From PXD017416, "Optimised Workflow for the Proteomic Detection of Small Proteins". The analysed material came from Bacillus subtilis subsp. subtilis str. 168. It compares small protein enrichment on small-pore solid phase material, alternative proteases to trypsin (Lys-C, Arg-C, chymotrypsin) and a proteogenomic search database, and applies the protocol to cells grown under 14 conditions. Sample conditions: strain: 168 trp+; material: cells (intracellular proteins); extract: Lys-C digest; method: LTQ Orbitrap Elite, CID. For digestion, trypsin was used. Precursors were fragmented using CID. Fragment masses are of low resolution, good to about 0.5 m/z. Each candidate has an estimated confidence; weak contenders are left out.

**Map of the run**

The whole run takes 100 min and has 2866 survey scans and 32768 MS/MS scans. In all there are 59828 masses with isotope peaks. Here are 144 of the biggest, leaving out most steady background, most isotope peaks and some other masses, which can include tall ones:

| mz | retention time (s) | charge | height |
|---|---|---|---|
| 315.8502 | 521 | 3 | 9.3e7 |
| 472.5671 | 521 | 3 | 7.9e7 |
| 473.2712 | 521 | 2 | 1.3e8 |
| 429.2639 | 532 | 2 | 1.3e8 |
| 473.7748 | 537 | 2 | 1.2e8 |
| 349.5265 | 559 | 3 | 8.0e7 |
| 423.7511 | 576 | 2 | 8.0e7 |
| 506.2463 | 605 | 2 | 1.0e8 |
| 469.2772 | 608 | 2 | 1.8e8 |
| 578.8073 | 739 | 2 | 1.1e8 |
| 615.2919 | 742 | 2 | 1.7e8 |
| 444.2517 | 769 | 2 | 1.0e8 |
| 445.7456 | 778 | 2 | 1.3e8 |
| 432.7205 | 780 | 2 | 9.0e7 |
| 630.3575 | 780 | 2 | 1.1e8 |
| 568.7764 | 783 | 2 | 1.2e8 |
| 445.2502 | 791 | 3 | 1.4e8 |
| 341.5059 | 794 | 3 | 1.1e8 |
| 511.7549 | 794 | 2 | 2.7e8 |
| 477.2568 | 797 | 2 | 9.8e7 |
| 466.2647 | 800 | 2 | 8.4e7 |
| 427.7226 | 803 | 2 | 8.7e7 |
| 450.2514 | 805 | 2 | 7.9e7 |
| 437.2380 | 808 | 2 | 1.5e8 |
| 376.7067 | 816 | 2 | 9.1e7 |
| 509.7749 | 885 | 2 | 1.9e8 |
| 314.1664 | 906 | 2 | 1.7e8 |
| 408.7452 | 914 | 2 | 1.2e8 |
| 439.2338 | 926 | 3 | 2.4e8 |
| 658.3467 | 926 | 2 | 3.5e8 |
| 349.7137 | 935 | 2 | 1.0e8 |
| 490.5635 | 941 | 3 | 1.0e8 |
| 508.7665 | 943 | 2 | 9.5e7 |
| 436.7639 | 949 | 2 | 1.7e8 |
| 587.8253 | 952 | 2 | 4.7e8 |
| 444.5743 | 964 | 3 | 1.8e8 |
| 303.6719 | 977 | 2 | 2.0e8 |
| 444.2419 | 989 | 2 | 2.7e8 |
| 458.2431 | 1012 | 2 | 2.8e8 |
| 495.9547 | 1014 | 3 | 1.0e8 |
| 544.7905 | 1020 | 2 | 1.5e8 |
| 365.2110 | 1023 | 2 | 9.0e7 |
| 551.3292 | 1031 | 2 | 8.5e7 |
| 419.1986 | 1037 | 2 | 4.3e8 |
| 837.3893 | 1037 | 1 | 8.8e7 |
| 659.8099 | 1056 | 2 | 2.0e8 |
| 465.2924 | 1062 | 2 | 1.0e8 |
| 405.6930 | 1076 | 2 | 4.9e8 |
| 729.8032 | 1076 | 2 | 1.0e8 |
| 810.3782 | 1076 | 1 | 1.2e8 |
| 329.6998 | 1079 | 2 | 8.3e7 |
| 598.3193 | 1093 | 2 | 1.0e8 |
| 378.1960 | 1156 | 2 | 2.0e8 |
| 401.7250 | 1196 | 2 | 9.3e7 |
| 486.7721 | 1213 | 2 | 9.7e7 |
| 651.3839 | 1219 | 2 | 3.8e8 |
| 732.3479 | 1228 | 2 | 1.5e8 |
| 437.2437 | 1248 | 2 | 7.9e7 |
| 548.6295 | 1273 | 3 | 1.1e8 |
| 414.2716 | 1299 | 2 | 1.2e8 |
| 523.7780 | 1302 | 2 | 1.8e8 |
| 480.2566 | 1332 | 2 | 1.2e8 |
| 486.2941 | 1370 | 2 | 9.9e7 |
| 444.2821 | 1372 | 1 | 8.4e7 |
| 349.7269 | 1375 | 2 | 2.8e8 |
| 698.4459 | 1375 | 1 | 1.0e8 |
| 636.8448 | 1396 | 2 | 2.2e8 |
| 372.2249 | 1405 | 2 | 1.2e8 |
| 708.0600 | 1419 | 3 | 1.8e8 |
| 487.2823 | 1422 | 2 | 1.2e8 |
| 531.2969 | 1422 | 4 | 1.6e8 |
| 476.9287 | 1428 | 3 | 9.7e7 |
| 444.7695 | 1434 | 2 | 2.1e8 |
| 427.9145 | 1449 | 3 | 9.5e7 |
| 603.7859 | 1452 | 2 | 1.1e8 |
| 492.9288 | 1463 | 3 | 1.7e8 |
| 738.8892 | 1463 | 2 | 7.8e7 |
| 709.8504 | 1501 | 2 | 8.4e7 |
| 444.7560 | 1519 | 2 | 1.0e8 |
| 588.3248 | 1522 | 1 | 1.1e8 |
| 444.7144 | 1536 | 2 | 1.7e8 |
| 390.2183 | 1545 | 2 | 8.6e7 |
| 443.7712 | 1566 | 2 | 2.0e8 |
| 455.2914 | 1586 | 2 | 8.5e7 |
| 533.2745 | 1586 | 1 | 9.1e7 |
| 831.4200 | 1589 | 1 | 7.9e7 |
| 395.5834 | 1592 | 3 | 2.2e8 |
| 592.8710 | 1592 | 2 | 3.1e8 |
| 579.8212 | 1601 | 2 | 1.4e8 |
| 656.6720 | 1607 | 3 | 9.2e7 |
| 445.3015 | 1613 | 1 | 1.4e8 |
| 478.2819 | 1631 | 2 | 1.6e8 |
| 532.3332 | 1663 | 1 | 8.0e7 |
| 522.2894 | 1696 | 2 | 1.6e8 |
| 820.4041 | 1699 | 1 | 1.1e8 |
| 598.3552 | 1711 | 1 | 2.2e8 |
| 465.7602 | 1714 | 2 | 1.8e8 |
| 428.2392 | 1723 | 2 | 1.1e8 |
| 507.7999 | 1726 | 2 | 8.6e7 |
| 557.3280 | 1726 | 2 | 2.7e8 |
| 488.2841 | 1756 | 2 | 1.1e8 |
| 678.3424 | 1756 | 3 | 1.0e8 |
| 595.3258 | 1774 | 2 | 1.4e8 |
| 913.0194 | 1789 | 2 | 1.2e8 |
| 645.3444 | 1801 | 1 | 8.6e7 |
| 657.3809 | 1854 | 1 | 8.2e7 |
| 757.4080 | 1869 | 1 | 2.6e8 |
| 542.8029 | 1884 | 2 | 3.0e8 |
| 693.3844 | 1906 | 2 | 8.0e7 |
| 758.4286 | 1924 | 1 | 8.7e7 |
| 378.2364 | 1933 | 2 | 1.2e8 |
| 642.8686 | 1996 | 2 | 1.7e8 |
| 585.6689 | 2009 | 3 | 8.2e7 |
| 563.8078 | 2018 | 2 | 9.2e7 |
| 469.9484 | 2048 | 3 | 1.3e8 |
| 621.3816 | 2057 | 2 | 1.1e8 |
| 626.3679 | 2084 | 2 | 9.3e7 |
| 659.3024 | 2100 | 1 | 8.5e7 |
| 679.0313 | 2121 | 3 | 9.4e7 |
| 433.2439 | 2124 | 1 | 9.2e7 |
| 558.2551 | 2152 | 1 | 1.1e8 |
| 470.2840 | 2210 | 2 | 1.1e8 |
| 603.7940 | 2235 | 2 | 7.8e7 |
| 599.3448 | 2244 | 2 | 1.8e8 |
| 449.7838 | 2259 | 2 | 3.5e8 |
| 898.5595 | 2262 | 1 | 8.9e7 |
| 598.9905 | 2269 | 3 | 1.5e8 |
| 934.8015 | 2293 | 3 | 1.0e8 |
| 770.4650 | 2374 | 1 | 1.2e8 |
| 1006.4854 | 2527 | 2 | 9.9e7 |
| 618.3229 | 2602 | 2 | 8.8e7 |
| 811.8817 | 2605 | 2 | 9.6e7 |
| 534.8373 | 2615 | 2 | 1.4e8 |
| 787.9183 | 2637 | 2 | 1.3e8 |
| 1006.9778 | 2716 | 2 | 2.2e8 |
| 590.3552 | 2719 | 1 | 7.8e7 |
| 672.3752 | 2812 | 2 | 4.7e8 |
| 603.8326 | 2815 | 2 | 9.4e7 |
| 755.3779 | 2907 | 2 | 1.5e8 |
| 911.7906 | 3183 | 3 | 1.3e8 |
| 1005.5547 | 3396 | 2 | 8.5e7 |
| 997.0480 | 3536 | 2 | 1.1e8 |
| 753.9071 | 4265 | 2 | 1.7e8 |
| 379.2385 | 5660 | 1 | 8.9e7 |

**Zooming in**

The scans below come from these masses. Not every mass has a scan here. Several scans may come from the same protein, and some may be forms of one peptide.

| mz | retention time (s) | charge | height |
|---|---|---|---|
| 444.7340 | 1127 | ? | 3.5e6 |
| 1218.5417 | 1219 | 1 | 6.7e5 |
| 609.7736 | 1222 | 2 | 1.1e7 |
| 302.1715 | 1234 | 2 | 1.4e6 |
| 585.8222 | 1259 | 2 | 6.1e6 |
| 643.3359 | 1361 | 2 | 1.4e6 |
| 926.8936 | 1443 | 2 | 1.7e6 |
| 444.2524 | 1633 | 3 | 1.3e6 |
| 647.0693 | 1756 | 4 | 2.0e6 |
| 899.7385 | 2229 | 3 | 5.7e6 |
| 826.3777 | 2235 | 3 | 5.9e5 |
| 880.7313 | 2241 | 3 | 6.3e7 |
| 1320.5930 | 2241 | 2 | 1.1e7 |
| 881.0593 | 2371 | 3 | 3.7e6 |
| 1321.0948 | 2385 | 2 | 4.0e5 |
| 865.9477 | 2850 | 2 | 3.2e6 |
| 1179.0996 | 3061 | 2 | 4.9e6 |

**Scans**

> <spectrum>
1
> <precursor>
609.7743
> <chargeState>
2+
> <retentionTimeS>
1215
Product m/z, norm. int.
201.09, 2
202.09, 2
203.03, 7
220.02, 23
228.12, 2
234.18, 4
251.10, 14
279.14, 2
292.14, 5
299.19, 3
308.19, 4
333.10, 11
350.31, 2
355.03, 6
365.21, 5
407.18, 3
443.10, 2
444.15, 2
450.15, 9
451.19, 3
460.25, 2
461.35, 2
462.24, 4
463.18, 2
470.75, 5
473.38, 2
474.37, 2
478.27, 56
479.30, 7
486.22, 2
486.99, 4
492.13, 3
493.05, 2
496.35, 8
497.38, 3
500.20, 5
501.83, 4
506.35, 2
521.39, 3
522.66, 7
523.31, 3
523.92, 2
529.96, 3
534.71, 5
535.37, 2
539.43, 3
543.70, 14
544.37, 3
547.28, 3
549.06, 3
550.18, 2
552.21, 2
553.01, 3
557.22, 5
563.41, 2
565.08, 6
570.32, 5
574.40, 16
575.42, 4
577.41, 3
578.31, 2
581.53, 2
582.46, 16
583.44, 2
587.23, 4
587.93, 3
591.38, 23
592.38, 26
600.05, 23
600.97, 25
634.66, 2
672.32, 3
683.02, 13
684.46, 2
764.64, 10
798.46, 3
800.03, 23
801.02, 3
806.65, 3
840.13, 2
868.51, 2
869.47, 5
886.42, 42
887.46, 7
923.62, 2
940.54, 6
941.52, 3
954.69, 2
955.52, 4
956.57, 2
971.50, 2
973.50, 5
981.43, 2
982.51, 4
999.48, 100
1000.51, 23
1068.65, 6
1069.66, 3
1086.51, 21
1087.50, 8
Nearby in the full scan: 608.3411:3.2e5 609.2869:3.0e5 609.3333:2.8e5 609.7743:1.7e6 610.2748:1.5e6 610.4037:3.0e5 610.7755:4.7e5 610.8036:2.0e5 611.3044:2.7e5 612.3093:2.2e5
Fragment matches: 220.02 (y2+) | 333.10 (y3+) | 547.28 (y5+) | 798.46 (y7+) | 869.47 (y8+) | 940.54 (y9+) | 279.14 (b2+) | 672.32 (b6+) | 886.42 (b8+) | 999.48 (b9+) | 1086.51 (b10+) | 543.70 (b10++) | 202.09 (y2-H2O+) | 981.43 (b9-H2O+) | 982.51 (b9-NH3+) | 251.10 (a2+) | 971.50 (a9+) | 600.97 (parent-H2O++) | 887.46 (b8+ M+1) | 941.52 (y9+ M+1) | 1000.51 (b9+ M+1) | 1087.50 (b10+ M+1)
Sequences that fit:
* YDAANHDVISN [99%]
Source protein: Glyceraldehyde-3-phosphate dehydrogenase 1 (gapA, P09124)

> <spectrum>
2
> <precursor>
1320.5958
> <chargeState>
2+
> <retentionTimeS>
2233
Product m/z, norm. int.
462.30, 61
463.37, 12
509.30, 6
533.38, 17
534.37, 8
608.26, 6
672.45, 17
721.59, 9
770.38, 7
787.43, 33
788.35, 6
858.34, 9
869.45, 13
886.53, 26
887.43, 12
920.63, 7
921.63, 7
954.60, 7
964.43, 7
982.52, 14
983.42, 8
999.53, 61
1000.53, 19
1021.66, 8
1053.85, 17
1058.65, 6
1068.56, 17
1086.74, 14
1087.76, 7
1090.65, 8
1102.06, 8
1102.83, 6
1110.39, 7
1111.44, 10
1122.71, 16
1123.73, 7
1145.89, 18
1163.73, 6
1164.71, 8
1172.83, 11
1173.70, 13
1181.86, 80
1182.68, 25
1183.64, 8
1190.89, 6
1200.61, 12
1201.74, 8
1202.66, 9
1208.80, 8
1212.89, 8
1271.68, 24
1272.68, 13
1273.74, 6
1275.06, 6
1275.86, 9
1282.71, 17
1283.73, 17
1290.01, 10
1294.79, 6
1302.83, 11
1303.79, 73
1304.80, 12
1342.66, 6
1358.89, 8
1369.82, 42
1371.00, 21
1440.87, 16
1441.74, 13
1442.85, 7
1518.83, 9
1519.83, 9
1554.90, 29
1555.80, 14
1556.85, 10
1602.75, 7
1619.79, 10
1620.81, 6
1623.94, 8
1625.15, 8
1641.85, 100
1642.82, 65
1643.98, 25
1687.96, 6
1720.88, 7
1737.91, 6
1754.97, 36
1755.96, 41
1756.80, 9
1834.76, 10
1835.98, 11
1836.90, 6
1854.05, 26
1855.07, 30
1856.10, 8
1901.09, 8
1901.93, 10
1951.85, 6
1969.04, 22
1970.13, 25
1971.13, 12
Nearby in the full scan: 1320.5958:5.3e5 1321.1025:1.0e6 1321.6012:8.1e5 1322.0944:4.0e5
Relative to scan 1, this peptide measures about 1421.64 Da heavier. Recurring here: scan 1's b6+, b8+, b9+ and b10+. Shifted by that mass: scan 1's y2+ to 1641.85 (y15+ here), y3+ to 1754.97 (y16+ here), y5+ to 1969.04 (y18+ here).
Fragment matches: 462.30 (y4+) | 533.38 (y5+) | 920.63 (y8+) | 1021.66 (y9+) | 1122.71 (y10+) | 1282.71 (y11+) | 1369.82 (y12+) | 1440.87 (y13+) | 1554.90 (y14+) | 1641.85 (y15+) | 1754.97 (y16+) | 1854.05 (y17+) | 1969.04 (y18+) | 1053.85 (y19++) | 1181.86 (y22++) | 672.45 (b6+) | 787.43 (b7+) | 886.53 (b8+) | 999.53 (b9+) | 1086.74 (b10+) | 1200.61 (b11+) | 1271.68 (b12+) | 1358.89 (b13+) | 1518.83 (b14+) | 1619.79 (b15+) | 1720.88 (b16+) | 1834.76 (b17+) | 1623.94 (y15-H2O+) | 1737.91 (y16-NH3+) | 770.38 (b7-NH3+) | 869.45 (b8-NH3+) | 982.52 (b9-NH3+) | 1068.56 (b10-H2O+) | 1602.75 (b15-NH3+) | 1058.65 (a10+) | 463.37 (y4+ M+1) | 534.37 (y5+ M+1) | 788.35 (b7+ M+1) | 887.43 (b8+ M+1) | 983.42 (b9-NH3+ M+1) | 1000.53 (b9+ M+1) | 1087.76 (b10+ M+1) | 1123.73 (y10+ M+1) | 1201.74 (b11+ M+1) | 1272.68 (b12+ M+1) | 1283.73 (y11+ M+1) | 1371.00 (y12+ M+1) | 1441.74 (y13+ M+1) | 1519.83 (b14+ M+1) | 1555.80 (y14+ M+1) | 1620.81 (b15+ M+1) | 1642.82 (y15+ M+1) | 1755.96 (y16+ M+1) | 1855.07 (y17+ M+1) | 1970.13 (y18+ M+1)
Sequences that fit:
* YDAANHDVISNASC[+57.0215]TTNC[+57.0215]LAPFAK [99%]
Source protein: Glyceraldehyde-3-phosphate dehydrogenase 1 (gapA, P09124)

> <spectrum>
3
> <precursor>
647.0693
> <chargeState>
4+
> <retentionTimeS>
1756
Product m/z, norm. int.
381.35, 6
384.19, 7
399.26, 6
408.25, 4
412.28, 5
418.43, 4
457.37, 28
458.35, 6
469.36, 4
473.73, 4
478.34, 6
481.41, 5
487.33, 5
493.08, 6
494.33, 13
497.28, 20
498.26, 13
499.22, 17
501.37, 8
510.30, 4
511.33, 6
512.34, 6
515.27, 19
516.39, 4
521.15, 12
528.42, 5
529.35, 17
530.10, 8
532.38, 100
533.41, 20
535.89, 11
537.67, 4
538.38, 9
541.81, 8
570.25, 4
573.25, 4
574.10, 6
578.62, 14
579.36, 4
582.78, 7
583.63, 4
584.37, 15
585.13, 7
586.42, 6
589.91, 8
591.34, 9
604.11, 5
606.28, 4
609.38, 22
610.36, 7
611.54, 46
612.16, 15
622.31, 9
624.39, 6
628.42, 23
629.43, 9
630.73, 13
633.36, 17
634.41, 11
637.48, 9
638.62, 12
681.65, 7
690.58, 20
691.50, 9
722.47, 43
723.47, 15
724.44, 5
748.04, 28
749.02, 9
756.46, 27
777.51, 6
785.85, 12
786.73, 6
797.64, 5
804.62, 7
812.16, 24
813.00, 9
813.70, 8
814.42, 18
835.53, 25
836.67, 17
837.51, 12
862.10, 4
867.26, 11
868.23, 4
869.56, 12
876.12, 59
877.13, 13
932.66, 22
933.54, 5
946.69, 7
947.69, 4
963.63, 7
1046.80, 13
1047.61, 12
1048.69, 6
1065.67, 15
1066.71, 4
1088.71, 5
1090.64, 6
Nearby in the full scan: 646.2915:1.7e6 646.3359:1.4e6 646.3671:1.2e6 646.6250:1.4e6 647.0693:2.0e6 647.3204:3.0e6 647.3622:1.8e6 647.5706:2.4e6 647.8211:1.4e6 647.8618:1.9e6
Fragment matches: 381.35 (y3+) | 494.33 (y4+) | 609.38 (y5+) | 722.47 (y6+) | 835.53 (y7+) | 963.63 (y8+) | 777.51 (b7+) | 501.37 (b9++) | 633.36 (b11++) | 690.58 (b12++) | 812.16 (b14++) | 876.12 (b15++) | 932.66 (b16++) | 591.34 (y5-H2O+) | 748.04 (b13++ or y19+++) | 1046.80 (b18++ or y18-H2O++) | 610.36 (y5+ M+1) | 723.47 (y6+ M+1)
Sequences that fit:
* RGMMTTVHSYTNDQQILDLPHK [99%]
Source protein: Glyceraldehyde-3-phosphate dehydrogenase 1 (gapA, P09124)

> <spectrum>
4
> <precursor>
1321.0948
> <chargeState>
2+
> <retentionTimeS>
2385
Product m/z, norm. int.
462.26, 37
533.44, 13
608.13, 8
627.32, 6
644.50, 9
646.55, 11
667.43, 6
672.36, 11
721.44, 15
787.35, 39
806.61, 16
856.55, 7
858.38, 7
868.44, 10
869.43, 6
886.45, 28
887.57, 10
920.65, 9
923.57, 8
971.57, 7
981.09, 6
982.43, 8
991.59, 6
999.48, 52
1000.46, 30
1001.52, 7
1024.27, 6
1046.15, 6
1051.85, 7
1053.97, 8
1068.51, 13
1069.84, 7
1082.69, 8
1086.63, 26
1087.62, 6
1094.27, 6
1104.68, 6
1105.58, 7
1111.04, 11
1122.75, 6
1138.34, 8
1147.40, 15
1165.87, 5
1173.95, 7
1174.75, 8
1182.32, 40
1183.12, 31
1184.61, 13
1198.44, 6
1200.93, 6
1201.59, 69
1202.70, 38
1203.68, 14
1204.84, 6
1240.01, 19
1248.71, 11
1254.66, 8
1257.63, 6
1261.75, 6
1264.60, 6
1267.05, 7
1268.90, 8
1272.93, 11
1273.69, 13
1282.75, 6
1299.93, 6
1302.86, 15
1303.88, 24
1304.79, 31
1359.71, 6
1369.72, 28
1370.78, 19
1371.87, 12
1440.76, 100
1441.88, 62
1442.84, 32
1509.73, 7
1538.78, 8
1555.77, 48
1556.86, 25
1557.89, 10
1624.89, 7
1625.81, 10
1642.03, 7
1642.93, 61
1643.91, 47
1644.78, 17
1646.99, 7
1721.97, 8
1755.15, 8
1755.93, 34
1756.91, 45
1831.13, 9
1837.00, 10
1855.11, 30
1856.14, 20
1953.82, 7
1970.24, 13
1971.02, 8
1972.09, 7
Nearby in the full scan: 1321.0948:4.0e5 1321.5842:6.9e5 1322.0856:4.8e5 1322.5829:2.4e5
Against scan 2, this peptide measures about 1.00 Da heavier. The peaks in common include scan 2's y5+, y8+, y10+, y11+, y12+, y13+, y19++ and y22++.
Fragment matches: 462.26 (y4+) | 533.44 (y5+) | 646.55 (y6+) | 806.61 (y7+) | 920.65 (y8+) | 1122.75 (y10+) | 1282.75 (y11+) | 1369.72 (y12+) | 1440.76 (y13+) | 1555.77 (y14+) | 1642.93 (y15+) | 1755.93 (y16+) | 1855.11 (y17+) | 1053.97 (y19++) | 1111.04 (y20++) | 1182.32 (y22++) | 672.36 (b6+) | 787.35 (b7+) | 886.45 (b8+) | 999.48 (b9+) | 1086.63 (b10+) | 1201.59 (b11+) | 1359.71 (b13+) | 1104.68 (y10-H2O+) | 1105.58 (y10-NH3+) | 1264.60 (y11-H2O+) | 1538.78 (y14-NH3+) | 1624.89 (y15-H2O+) | 1625.81 (y15-NH3+) | 1837.00 (y17-H2O+) | 868.44 (b8-H2O+) | 982.43 (b9-NH3+) | 1068.51 (b10-H2O+) | 1184.61 (b11-NH3+) | 1254.66 (b12-H2O+) | 858.38 (a8+) | 971.57 (a9+) | 887.57 (b8+ M+1) | 1000.46 (b9+ M+1) | 1087.62 (b10+ M+1) | 1202.70 (b11+ M+1) | 1370.78 (y12+ M+1) | 1441.88 (y13+ M+1) | 1556.86 (y14+ M+1) | 1643.91 (y15+ M+1) | 1756.91 (y16+ M+1) | 1856.14 (y17+ M+1)
Sequences that fit:
* YDAANHDVISN[+0.9840]ASC[+57.0215]TTNC[+57.0215]LAPFAK [99%]
Source protein: Glyceraldehyde-3-phosphate dehydrogenase 1 (gapA, P09124)

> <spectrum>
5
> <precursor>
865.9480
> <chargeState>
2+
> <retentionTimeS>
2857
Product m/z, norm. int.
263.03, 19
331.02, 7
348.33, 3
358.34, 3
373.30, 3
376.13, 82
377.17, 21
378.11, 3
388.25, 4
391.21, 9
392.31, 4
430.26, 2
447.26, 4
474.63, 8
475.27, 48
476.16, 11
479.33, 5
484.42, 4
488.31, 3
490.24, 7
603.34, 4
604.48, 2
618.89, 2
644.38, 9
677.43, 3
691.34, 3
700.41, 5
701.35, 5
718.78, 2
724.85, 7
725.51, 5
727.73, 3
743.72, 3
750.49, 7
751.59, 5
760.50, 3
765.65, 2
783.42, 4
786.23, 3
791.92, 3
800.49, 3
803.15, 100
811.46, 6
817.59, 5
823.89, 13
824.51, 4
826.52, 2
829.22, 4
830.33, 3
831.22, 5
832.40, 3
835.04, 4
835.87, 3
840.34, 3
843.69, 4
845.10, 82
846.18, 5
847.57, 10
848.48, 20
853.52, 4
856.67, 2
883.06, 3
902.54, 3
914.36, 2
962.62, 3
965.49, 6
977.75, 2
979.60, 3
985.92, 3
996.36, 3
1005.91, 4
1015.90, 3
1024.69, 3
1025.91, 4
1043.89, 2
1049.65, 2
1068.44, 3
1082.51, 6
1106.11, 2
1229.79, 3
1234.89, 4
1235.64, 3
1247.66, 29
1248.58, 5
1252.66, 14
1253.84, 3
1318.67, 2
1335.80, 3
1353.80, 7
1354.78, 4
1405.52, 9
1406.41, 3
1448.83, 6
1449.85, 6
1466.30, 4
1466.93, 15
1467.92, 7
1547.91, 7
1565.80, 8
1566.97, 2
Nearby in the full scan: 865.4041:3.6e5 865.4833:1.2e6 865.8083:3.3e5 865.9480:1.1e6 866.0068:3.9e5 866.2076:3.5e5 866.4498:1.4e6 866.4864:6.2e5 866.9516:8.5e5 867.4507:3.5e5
Fragment matches: 479.33 (y4+) | 965.49 (y8+) | 1247.66 (y11+) | 1318.67 (y12+) | 1405.52 (y13+) | 484.42 (b5+) | 1024.69 (b10+) | 1252.66 (b12+) | 1353.80 (b13+) | 1466.93 (b14+) | 1565.80 (b15+) | 1235.64 (b12-NH3+) | 1335.80 (b13-H2O+) | 1448.83 (b14-H2O+) | 1547.91 (b15-H2O+) | 1248.58 (y11+ M+1) | 1253.84 (b12+ M+1) | 1354.78 (b13+ M+1) | 1406.41 (y13+ M+1) | 1467.92 (b14+ M+1) | 1566.97 (b15+ M+1)
Sequences that fit:
* VIISAPANEEDITIVM[+15.9949] [90%]
Source protein: Glyceraldehyde-3-phosphate dehydrogenase 1 (gapA, P09124)

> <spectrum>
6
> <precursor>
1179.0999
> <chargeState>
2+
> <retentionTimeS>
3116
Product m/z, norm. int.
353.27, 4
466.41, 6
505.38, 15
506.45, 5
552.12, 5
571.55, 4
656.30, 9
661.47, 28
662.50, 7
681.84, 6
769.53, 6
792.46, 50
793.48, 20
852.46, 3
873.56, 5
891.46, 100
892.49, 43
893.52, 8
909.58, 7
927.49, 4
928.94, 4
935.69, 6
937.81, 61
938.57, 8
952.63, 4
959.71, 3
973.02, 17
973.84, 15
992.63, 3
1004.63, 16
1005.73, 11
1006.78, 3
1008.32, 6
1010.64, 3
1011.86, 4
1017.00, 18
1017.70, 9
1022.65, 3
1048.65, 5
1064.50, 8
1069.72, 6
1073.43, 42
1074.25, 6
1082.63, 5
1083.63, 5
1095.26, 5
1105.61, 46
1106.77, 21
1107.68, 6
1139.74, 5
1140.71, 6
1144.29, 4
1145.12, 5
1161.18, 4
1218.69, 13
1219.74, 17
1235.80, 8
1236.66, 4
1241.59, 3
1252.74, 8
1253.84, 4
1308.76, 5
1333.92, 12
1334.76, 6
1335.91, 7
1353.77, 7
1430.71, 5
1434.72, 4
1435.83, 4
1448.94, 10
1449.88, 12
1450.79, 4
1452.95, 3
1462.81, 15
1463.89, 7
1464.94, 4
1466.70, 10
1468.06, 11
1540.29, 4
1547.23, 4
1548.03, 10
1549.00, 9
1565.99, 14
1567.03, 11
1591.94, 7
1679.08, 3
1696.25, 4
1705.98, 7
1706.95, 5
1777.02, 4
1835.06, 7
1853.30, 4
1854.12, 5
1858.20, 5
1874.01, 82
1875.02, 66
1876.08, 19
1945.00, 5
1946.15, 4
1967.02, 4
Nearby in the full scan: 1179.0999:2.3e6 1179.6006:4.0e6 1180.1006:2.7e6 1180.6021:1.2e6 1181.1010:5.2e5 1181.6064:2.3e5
Relative to scan 5, this peptide measures about 626.30 Da heavier. Shared peaks include scan 5's b12+, b13+ and b15+. Moved by the same mass: that scan's y4+ to 1105.61 (y10+ here), y8+ to 1591.94 (y14+ here), y11+ to 1874.01 (y17+ here), y12+ to 1945.00 (y18+ here).
Fragment matches: 505.38 (y4+) | 661.47 (y6+) | 792.46 (y7+) | 891.46 (y8+) | 1004.63 (y9+) | 1105.61 (y10+) | 1218.69 (y11+) | 1333.92 (y12+) | 1462.81 (y13+) | 1591.94 (y14+) | 1705.98 (y15+) | 1777.02 (y16+) | 1874.01 (y17+) | 937.81 (y17++) | 1945.00 (y18+) | 973.02 (y18++) | 1073.43 (y20++) | 1139.74 (b11+) | 1252.74 (b12+) | 1353.77 (b13+) | 1565.99 (b15+) | 1967.02 (b19+) | 873.56 (y8-H2O+) | 466.41 (b5-H2O+) | 1235.80 (b12-NH3+) | 1335.91 (b13-H2O+) | 1448.94 (b14-H2O+) | 1449.88 (b14-NH3+) | 1548.03 (b15-H2O+) | 1679.08 (b16-H2O+) | 1835.06 (b18-H2O+) | 506.45 (y4+ M+1) | 662.50 (y6+ M+1) | 793.48 (y7+ M+1) | 892.49 (y8+ M+1) | 1005.73 (y9+ M+1) | 1106.77 (y10+ M+1) | 1236.66 (b12-NH3+ M+1) | 1253.84 (b12+ M+1) | 1334.76 (y12+ M+1) | 1450.79 (b14-NH3+ M+1) | 1463.89 (y13+ M+1) | 1549.00 (b15-H2O+ M+1) | 1567.03 (b15+ M+1) | 1706.95 (y15+ M+1) | 1875.02 (y17+ M+1) | 1946.15 (y18+ M+1)
Sequences that fit:
* VIISAPANEEDITIVMGVNEDK [99%]
Source protein: Glyceraldehyde-3-phosphate dehydrogenase 1 (gapA, P09124)

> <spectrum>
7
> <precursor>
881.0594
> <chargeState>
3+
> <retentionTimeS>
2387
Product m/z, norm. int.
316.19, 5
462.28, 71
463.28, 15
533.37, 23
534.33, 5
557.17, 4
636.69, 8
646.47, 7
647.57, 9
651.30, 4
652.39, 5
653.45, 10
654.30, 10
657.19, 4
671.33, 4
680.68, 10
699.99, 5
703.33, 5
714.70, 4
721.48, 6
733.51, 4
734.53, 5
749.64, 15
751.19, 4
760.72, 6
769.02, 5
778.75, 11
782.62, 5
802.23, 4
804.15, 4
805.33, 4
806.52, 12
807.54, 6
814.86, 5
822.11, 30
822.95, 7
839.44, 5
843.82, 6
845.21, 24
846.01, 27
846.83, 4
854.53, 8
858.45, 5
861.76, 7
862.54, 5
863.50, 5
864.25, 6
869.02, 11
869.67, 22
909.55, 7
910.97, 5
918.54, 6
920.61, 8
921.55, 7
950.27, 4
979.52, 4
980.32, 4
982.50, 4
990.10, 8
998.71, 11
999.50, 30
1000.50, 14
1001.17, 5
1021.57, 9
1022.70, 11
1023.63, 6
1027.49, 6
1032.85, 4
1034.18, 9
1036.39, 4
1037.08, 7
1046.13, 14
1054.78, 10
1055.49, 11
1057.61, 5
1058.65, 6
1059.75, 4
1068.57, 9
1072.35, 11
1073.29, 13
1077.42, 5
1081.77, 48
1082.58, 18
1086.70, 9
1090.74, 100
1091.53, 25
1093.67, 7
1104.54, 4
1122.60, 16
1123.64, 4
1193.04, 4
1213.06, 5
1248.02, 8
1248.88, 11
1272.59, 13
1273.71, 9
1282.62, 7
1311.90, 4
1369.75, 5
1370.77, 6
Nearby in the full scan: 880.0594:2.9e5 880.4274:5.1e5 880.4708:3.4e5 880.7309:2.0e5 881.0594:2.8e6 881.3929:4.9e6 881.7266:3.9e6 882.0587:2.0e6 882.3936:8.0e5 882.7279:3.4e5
The same neutral mass as scan 4, at another charge and at about the same time. The peaks in common include that scan's y4+, y5+, y6+, y7+, y8+, y10+, y11+ and y12+.
Fragment matches: 462.28 (y4+) | 533.37 (y5+) | 646.47 (y6+) | 806.52 (y7+) | 920.61 (y8+) | 1021.57 (y9+) | 1122.60 (y10+) | 1282.62 (y11+) | 1369.75 (y12+) | 778.75 (y14++) | 822.11 (y15++) | 999.50 (b9+) | 1272.59 (b12+) | 680.68 (b13++) | 918.54 (b17++) | 998.71 (b18++) | 1090.74 (b20++) | 1248.02 (b23++) | 1104.54 (y10-H2O+) | 869.67 (y16-H2O++) | 654.30 (b6-H2O+) | 982.50 (b9-NH3+) | 1068.57 (b10-H2O+) | 1046.13 (b19-H2O++) | 1081.77 (b20-H2O++) | 463.28 (y4+ M+1) | 534.33 (y5+ M+1) | 807.54 (y7+ M+1) | 1000.50 (b9+ M+1) | 1123.64 (y10+ M+1) | 1273.71 (b12+ M+1)
Sequences that fit:
* YDAANHDVISN[+0.9840]ASC[+57.0215]TTNC[+57.0215]LAPFAK [85%]
* YDAAN[+0.9840]HDVISNASC[+57.0215]TTNC[+57.0215]LAPFAK [5%]
Source protein: Glyceraldehyde-3-phosphate dehydrogenase 1 (gapA, P09124)

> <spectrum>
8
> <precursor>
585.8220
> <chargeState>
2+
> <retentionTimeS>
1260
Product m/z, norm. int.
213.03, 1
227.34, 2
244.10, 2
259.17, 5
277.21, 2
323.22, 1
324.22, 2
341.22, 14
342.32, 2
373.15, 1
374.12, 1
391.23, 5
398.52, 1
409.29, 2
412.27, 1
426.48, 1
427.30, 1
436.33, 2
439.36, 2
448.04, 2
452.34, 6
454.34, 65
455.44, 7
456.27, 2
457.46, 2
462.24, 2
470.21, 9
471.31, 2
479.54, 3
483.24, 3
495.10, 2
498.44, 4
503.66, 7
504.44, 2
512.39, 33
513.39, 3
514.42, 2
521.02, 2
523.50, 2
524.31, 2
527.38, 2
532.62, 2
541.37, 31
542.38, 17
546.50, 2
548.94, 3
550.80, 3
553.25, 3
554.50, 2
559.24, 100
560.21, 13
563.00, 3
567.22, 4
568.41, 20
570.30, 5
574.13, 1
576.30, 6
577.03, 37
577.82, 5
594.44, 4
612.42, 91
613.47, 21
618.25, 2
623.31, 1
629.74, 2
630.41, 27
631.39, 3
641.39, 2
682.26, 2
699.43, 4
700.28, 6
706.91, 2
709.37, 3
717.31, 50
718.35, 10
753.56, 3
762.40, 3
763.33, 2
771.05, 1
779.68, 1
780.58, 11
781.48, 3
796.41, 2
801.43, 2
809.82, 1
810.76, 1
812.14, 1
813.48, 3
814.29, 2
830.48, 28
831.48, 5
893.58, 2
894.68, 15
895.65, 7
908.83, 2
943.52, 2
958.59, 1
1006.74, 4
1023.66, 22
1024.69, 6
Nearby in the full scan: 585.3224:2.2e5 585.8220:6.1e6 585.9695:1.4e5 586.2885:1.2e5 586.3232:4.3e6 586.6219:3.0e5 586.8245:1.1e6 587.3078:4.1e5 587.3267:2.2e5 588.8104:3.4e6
Fragment matches: 277.21 (y2+) | 391.23 (y3+) | 559.24 (y5+) | 630.41 (y6+) | 717.31 (y7+) | 830.48 (y8+) | 341.22 (b3+) | 454.34 (b4+) | 541.37 (b5+) | 612.42 (b6+) | 709.37 (b7+) | 780.58 (b8+) | 894.68 (b9+) | 1023.66 (b10+) | 512.39 (b10++) | 259.17 (y2-H2O+) | 700.28 (y7-NH3+) | 436.33 (b4-H2O+) | 594.44 (b6-H2O+) | 762.40 (b8-H2O+) | 577.03 (parent-H2O++) | 455.44 (b4+ M+1) | 560.21 (y5+ M+1) | 613.47 (b6+ M+1) | 631.39 (y6+ M+1) | 718.35 (y7+ M+1) | 763.33 (b8-H2O+ M+1) | 781.48 (b8+ M+1) | 831.48 (y8+ M+1) | 895.65 (b9+ M+1) | 1024.69 (b10+ M+1)
Sequences that fit:
* KVIISAPANEE [99%]
Source protein: Glyceraldehyde-3-phosphate dehydrogenase 1 (gapA, P09124)

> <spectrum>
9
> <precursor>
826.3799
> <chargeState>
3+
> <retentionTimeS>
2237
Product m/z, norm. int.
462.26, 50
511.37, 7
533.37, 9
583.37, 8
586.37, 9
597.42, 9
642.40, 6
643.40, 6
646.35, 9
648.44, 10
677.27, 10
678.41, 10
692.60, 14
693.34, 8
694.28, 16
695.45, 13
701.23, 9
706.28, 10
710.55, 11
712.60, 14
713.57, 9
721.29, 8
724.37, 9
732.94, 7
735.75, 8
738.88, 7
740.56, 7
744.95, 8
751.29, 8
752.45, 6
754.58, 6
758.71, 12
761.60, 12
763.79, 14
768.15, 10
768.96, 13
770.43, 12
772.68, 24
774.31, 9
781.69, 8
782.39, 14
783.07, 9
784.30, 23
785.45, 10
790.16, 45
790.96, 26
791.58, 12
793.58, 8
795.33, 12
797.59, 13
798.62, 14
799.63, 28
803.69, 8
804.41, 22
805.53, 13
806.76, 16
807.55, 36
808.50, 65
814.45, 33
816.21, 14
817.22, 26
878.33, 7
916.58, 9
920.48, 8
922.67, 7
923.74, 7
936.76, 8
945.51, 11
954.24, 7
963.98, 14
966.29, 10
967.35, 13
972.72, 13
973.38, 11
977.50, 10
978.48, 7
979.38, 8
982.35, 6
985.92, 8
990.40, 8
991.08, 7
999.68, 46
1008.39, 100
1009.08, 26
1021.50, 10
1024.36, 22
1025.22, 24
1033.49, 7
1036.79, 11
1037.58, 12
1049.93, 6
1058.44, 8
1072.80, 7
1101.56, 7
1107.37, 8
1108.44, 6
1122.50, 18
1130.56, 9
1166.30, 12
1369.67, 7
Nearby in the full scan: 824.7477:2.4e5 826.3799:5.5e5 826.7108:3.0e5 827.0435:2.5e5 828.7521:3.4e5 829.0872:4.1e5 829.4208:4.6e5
Against scan 2, this peptide measures about 163.06 Da lighter. Recurring here: scan 2's y4+, y5+, y8+, y9+, y10+ and y12+. Moved by the same mass: scan 2's b11+ to 1037.58 (b10+ here).
Fragment matches: 462.26 (y4+) | 533.37 (y5+) | 646.35 (y6+) | 920.48 (y8+) | 1021.50 (y9+) | 511.37 (y9++) | 1122.50 (y10+) | 1369.67 (y12+) | 1037.58 (b10+) | 678.41 (b13++) | 916.58 (b17++) | 1008.39 (b19++) | 1130.56 (b21++) | 1166.30 (b22++) | 706.28 (b7-NH3+) | 999.68 (b19-H2O++)
Sequences that fit:
* DAANHDVISNASC[+57.0215]TTNC[+57.0215]LAPFAK [99%]
Source protein: Glyceraldehyde-3-phosphate dehydrogenase 1 (gapA, P09124)

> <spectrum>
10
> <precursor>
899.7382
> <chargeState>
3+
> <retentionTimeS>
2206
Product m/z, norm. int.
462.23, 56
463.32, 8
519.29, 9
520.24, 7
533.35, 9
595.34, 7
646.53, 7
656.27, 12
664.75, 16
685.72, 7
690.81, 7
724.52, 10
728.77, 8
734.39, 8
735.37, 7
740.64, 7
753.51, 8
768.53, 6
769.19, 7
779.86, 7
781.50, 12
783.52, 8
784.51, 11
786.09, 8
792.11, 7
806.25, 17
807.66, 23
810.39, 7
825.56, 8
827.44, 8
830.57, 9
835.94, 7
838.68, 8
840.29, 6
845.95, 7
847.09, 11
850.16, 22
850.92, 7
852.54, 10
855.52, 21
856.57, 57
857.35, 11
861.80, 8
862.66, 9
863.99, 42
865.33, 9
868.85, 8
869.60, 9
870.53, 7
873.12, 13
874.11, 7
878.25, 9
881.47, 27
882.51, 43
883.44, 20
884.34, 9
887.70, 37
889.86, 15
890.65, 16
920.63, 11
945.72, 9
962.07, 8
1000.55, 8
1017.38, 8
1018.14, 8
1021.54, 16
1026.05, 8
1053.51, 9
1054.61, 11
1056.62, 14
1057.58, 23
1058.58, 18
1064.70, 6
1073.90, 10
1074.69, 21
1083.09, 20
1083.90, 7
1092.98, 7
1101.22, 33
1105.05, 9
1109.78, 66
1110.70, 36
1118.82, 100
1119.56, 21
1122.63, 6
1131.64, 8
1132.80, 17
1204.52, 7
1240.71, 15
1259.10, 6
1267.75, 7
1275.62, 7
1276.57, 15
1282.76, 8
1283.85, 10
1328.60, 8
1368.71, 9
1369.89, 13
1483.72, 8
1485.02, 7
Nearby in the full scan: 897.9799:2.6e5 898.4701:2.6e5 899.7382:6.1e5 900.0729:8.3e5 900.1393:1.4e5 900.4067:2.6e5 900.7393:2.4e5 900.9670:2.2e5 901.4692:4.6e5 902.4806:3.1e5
Relative to scan 2, the neutral mass is about 57.02 Da heavier. Shared peaks include that scan's y4+, y5+, y8+, y9+, y10+ and y19++. Shifted by that mass: scan 2's b9+ to 1056.62, b12+ to 1328.60.
Fragment matches: 462.23 (y4+) | 533.35 (y5+) | 646.53 (y6+) | 806.25 (y7+) | 920.63 (y8+) | 1021.54 (y9+) | 1122.63 (y10+) | 878.25 (y16++) | 1053.51 (y19++) | 1056.62 (b9+) | 1328.60 (b12+) | 664.75 (b12++) | 838.68 (b15++) | 889.86 (b16++) | 1083.09 (b19++) | 1118.82 (b20++) | 1240.71 (b22++) | 463.32 (y4+ M+1)
Sequences that fit:
* YD[+57.0215]AANHDVISNASC[+57.0215]TTNC[+57.0215]LAPFAK [60%]
* YDAANHD[+57.0215]VISNASC[+57.0215]TTNC[+57.0215]LAPFAK [5%]
* other [35%]
Source protein: Glyceraldehyde-3-phosphate dehydrogenase 1 (gapA, P09124), if the peptide is right

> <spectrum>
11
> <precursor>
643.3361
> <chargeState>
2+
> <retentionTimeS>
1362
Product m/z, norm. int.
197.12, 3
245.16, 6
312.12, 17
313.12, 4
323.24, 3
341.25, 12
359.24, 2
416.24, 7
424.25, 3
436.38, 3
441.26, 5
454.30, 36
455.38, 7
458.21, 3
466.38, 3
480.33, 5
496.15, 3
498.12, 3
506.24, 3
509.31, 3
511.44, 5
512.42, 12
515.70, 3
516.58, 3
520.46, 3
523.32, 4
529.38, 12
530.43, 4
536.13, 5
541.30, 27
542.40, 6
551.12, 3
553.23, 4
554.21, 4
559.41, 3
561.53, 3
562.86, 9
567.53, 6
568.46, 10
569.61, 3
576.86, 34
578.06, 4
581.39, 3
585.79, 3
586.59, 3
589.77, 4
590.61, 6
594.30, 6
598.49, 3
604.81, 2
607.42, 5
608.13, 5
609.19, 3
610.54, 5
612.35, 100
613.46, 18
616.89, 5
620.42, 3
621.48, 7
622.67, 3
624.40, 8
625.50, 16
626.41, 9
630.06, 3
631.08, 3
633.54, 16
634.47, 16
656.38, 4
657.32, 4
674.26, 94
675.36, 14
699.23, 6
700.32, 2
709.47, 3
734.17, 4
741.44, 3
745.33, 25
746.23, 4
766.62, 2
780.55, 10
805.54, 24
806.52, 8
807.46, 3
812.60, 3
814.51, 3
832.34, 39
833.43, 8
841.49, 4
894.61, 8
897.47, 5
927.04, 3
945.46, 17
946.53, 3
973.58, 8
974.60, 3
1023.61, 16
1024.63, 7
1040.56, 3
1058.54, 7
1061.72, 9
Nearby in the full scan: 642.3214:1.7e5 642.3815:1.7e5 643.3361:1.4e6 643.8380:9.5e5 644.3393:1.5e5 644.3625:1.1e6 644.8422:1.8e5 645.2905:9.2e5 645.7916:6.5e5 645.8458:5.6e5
Compared with scan 8, the neutral mass is about 115.03 Da heavier. Shared peaks include that scan's b4+, b5+, b6+, b7+, b8+, b9+, b10+ and b10++. Shifted by that mass: scan 8's y3+ to 506.24 (y4+ here), y5+ to 674.26 (y6+ here), y6+ to 745.33 (y7+ here), y7+ to 832.34 (y8+ here), y8+ to 945.46 (y9+ here).
Fragment matches: 506.24 (y4+) | 674.26 (y6+) | 745.33 (y7+) | 832.34 (y8+) | 945.46 (y9+) | 1058.54 (y10+) | 341.25 (b3+) | 454.30 (b4+) | 541.30 (b5+) | 612.35 (b6+) | 709.47 (b7+) | 780.55 (b8+) | 894.61 (b9+) | 1023.61 (b10+) | 512.42 (b10++) | 576.86 (b11++) | 1040.56 (y10-H2O+) | 323.24 (b3-H2O+) | 436.38 (b4-H2O+) | 523.32 (b5-H2O+) | 634.47 (parent-H2O++) | 455.38 (b4+ M+1) | 542.40 (b5+ M+1) | 613.46 (b6+ M+1) | 675.36 (y6+ M+1) | 746.23 (y7+ M+1) | 833.43 (y8+ M+1) | 946.53 (y9+ M+1) | 1024.63 (b10+ M+1)
Sequences that fit:
* KVIISAPANEED [99%]
Source protein: Glyceraldehyde-3-phosphate dehydrogenase 1 (gapA, P09124)

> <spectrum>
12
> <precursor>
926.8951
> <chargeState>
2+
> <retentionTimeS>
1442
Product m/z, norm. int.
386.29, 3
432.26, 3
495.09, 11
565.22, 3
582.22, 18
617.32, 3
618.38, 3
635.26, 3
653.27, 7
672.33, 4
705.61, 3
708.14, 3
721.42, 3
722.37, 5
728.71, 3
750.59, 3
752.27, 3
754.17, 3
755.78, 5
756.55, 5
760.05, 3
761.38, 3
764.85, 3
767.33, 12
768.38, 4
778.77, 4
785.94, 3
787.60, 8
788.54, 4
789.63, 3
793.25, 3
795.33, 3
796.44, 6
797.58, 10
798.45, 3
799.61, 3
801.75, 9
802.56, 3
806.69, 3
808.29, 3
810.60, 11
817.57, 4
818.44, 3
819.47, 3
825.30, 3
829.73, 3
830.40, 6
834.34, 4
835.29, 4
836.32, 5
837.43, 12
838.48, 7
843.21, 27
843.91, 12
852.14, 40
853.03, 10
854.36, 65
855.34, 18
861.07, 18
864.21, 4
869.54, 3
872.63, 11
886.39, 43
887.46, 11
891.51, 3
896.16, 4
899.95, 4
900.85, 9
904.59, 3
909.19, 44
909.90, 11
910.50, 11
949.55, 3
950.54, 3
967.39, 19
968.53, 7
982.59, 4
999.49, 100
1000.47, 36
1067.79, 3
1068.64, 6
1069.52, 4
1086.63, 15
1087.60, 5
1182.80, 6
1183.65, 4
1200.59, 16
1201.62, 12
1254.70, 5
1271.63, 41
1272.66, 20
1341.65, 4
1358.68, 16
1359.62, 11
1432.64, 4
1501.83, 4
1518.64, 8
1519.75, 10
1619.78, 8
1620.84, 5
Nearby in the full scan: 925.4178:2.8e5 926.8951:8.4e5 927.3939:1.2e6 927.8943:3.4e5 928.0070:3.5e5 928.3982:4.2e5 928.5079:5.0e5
Relative to scan 1, this peptide measures about 634.24 Da heavier. Shared peaks include that scan's b6+, b8+, b9+ and b10+. Moved by the same mass, divided by the ion's charge: scan 1's b10++ to 861.07 (b16++ here), y2+ to 854.36 (y8+ here), y3+ to 967.39 (y9+ here), y7+ to 1432.64 (y13+ here).
Fragment matches: 495.09 (y4+) | 582.22 (y5+) | 653.27 (y6+) | 767.33 (y7+) | 854.36 (y8+) | 967.39 (y9+) | 1432.64 (y13+) | 672.33 (b6+) | 886.39 (b8+) | 999.49 (b9+) | 1086.63 (b10+) | 1200.59 (b11+) | 1271.63 (b12+) | 1358.68 (b13+) | 1518.64 (b14+) | 1619.78 (b15+) | 810.60 (b15++) | 861.07 (b16++) | 565.22 (y5-NH3+) | 635.26 (y6-H2O+) | 836.32 (y8-H2O+) | 837.43 (y8-NH3+) | 1341.65 (b13-NH3+) | 852.14 (b16-H2O++) | 768.38 (y7+ M+1) | 838.48 (y8-NH3+ M+1) | 855.34 (y8+ M+1) | 887.46 (b8+ M+1) | 968.53 (y9+ M+1) | 1000.47 (b9+ M+1) | 1087.60 (b10+ M+1) | 1201.62 (b11+ M+1) | 1272.66 (b12+ M+1) | 1359.62 (b13+ M+1) | 1620.84 (b15+ M+1)
Sequences that fit:
* YDAANHDVISNASC[+57.0215]TTN [99%]
Source protein: Glyceraldehyde-3-phosphate dehydrogenase 1 (gapA, P09124)

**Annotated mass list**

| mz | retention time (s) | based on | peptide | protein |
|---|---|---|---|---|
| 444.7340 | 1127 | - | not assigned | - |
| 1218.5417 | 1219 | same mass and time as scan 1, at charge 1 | YDAANHDVISN | gapA |
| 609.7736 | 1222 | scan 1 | YDAANHDVISN | gapA |
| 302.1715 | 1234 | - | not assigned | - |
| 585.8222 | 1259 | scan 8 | KVIISAPANEE | gapA |
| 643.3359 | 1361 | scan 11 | KVIISAPANEED | gapA |
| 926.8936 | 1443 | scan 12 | YDAANHDVISNASC[+57.0215]TTN | gapA |
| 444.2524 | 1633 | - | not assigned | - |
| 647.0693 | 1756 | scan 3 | RGMMTTVHSYTNDQQILDLPHK | gapA |
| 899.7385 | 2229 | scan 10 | YD[+57.0215]AANHDVISNASC[+57.0215]TTNC[+57.0215]LAPFAK (uncertain) | gapA, if the peptide is right |
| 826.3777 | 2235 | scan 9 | DAANHDVISNASC[+57.0215]TTNC[+57.0215]LAPFAK | gapA |
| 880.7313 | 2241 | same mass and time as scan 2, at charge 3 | YDAANHDVISNASC[+57.0215]TTNC[+57.0215]LAPFAK | gapA |
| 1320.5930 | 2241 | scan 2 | YDAANHDVISNASC[+57.0215]TTNC[+57.0215]LAPFAK | gapA |
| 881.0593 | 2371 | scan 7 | YDAANHDVISN[+0.9840]ASC[+57.0215]TTNC[+57.0215]LAPFAK (site uncertain) | gapA |
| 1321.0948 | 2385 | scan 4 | YDAANHDVISN[+0.9840]ASC[+57.0215]TTNC[+57.0215]LAPFAK | gapA |
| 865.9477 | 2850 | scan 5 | VIISAPANEEDITIVM[+15.9949] | gapA |
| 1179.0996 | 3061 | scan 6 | VIISAPANEEDITIVMGVNEDK | gapA |

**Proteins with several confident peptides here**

- Scans 1, 2, 3, 4, 5, 6, 7, 8, 9, 11 and 12: 9 peptides of Glyceraldehyde-3-phosphate dehydrogenase 1 (gapA, P09124). These scans cover residues 116-162 and 172-193 of its 335 residues. Scan 10 may belong here too.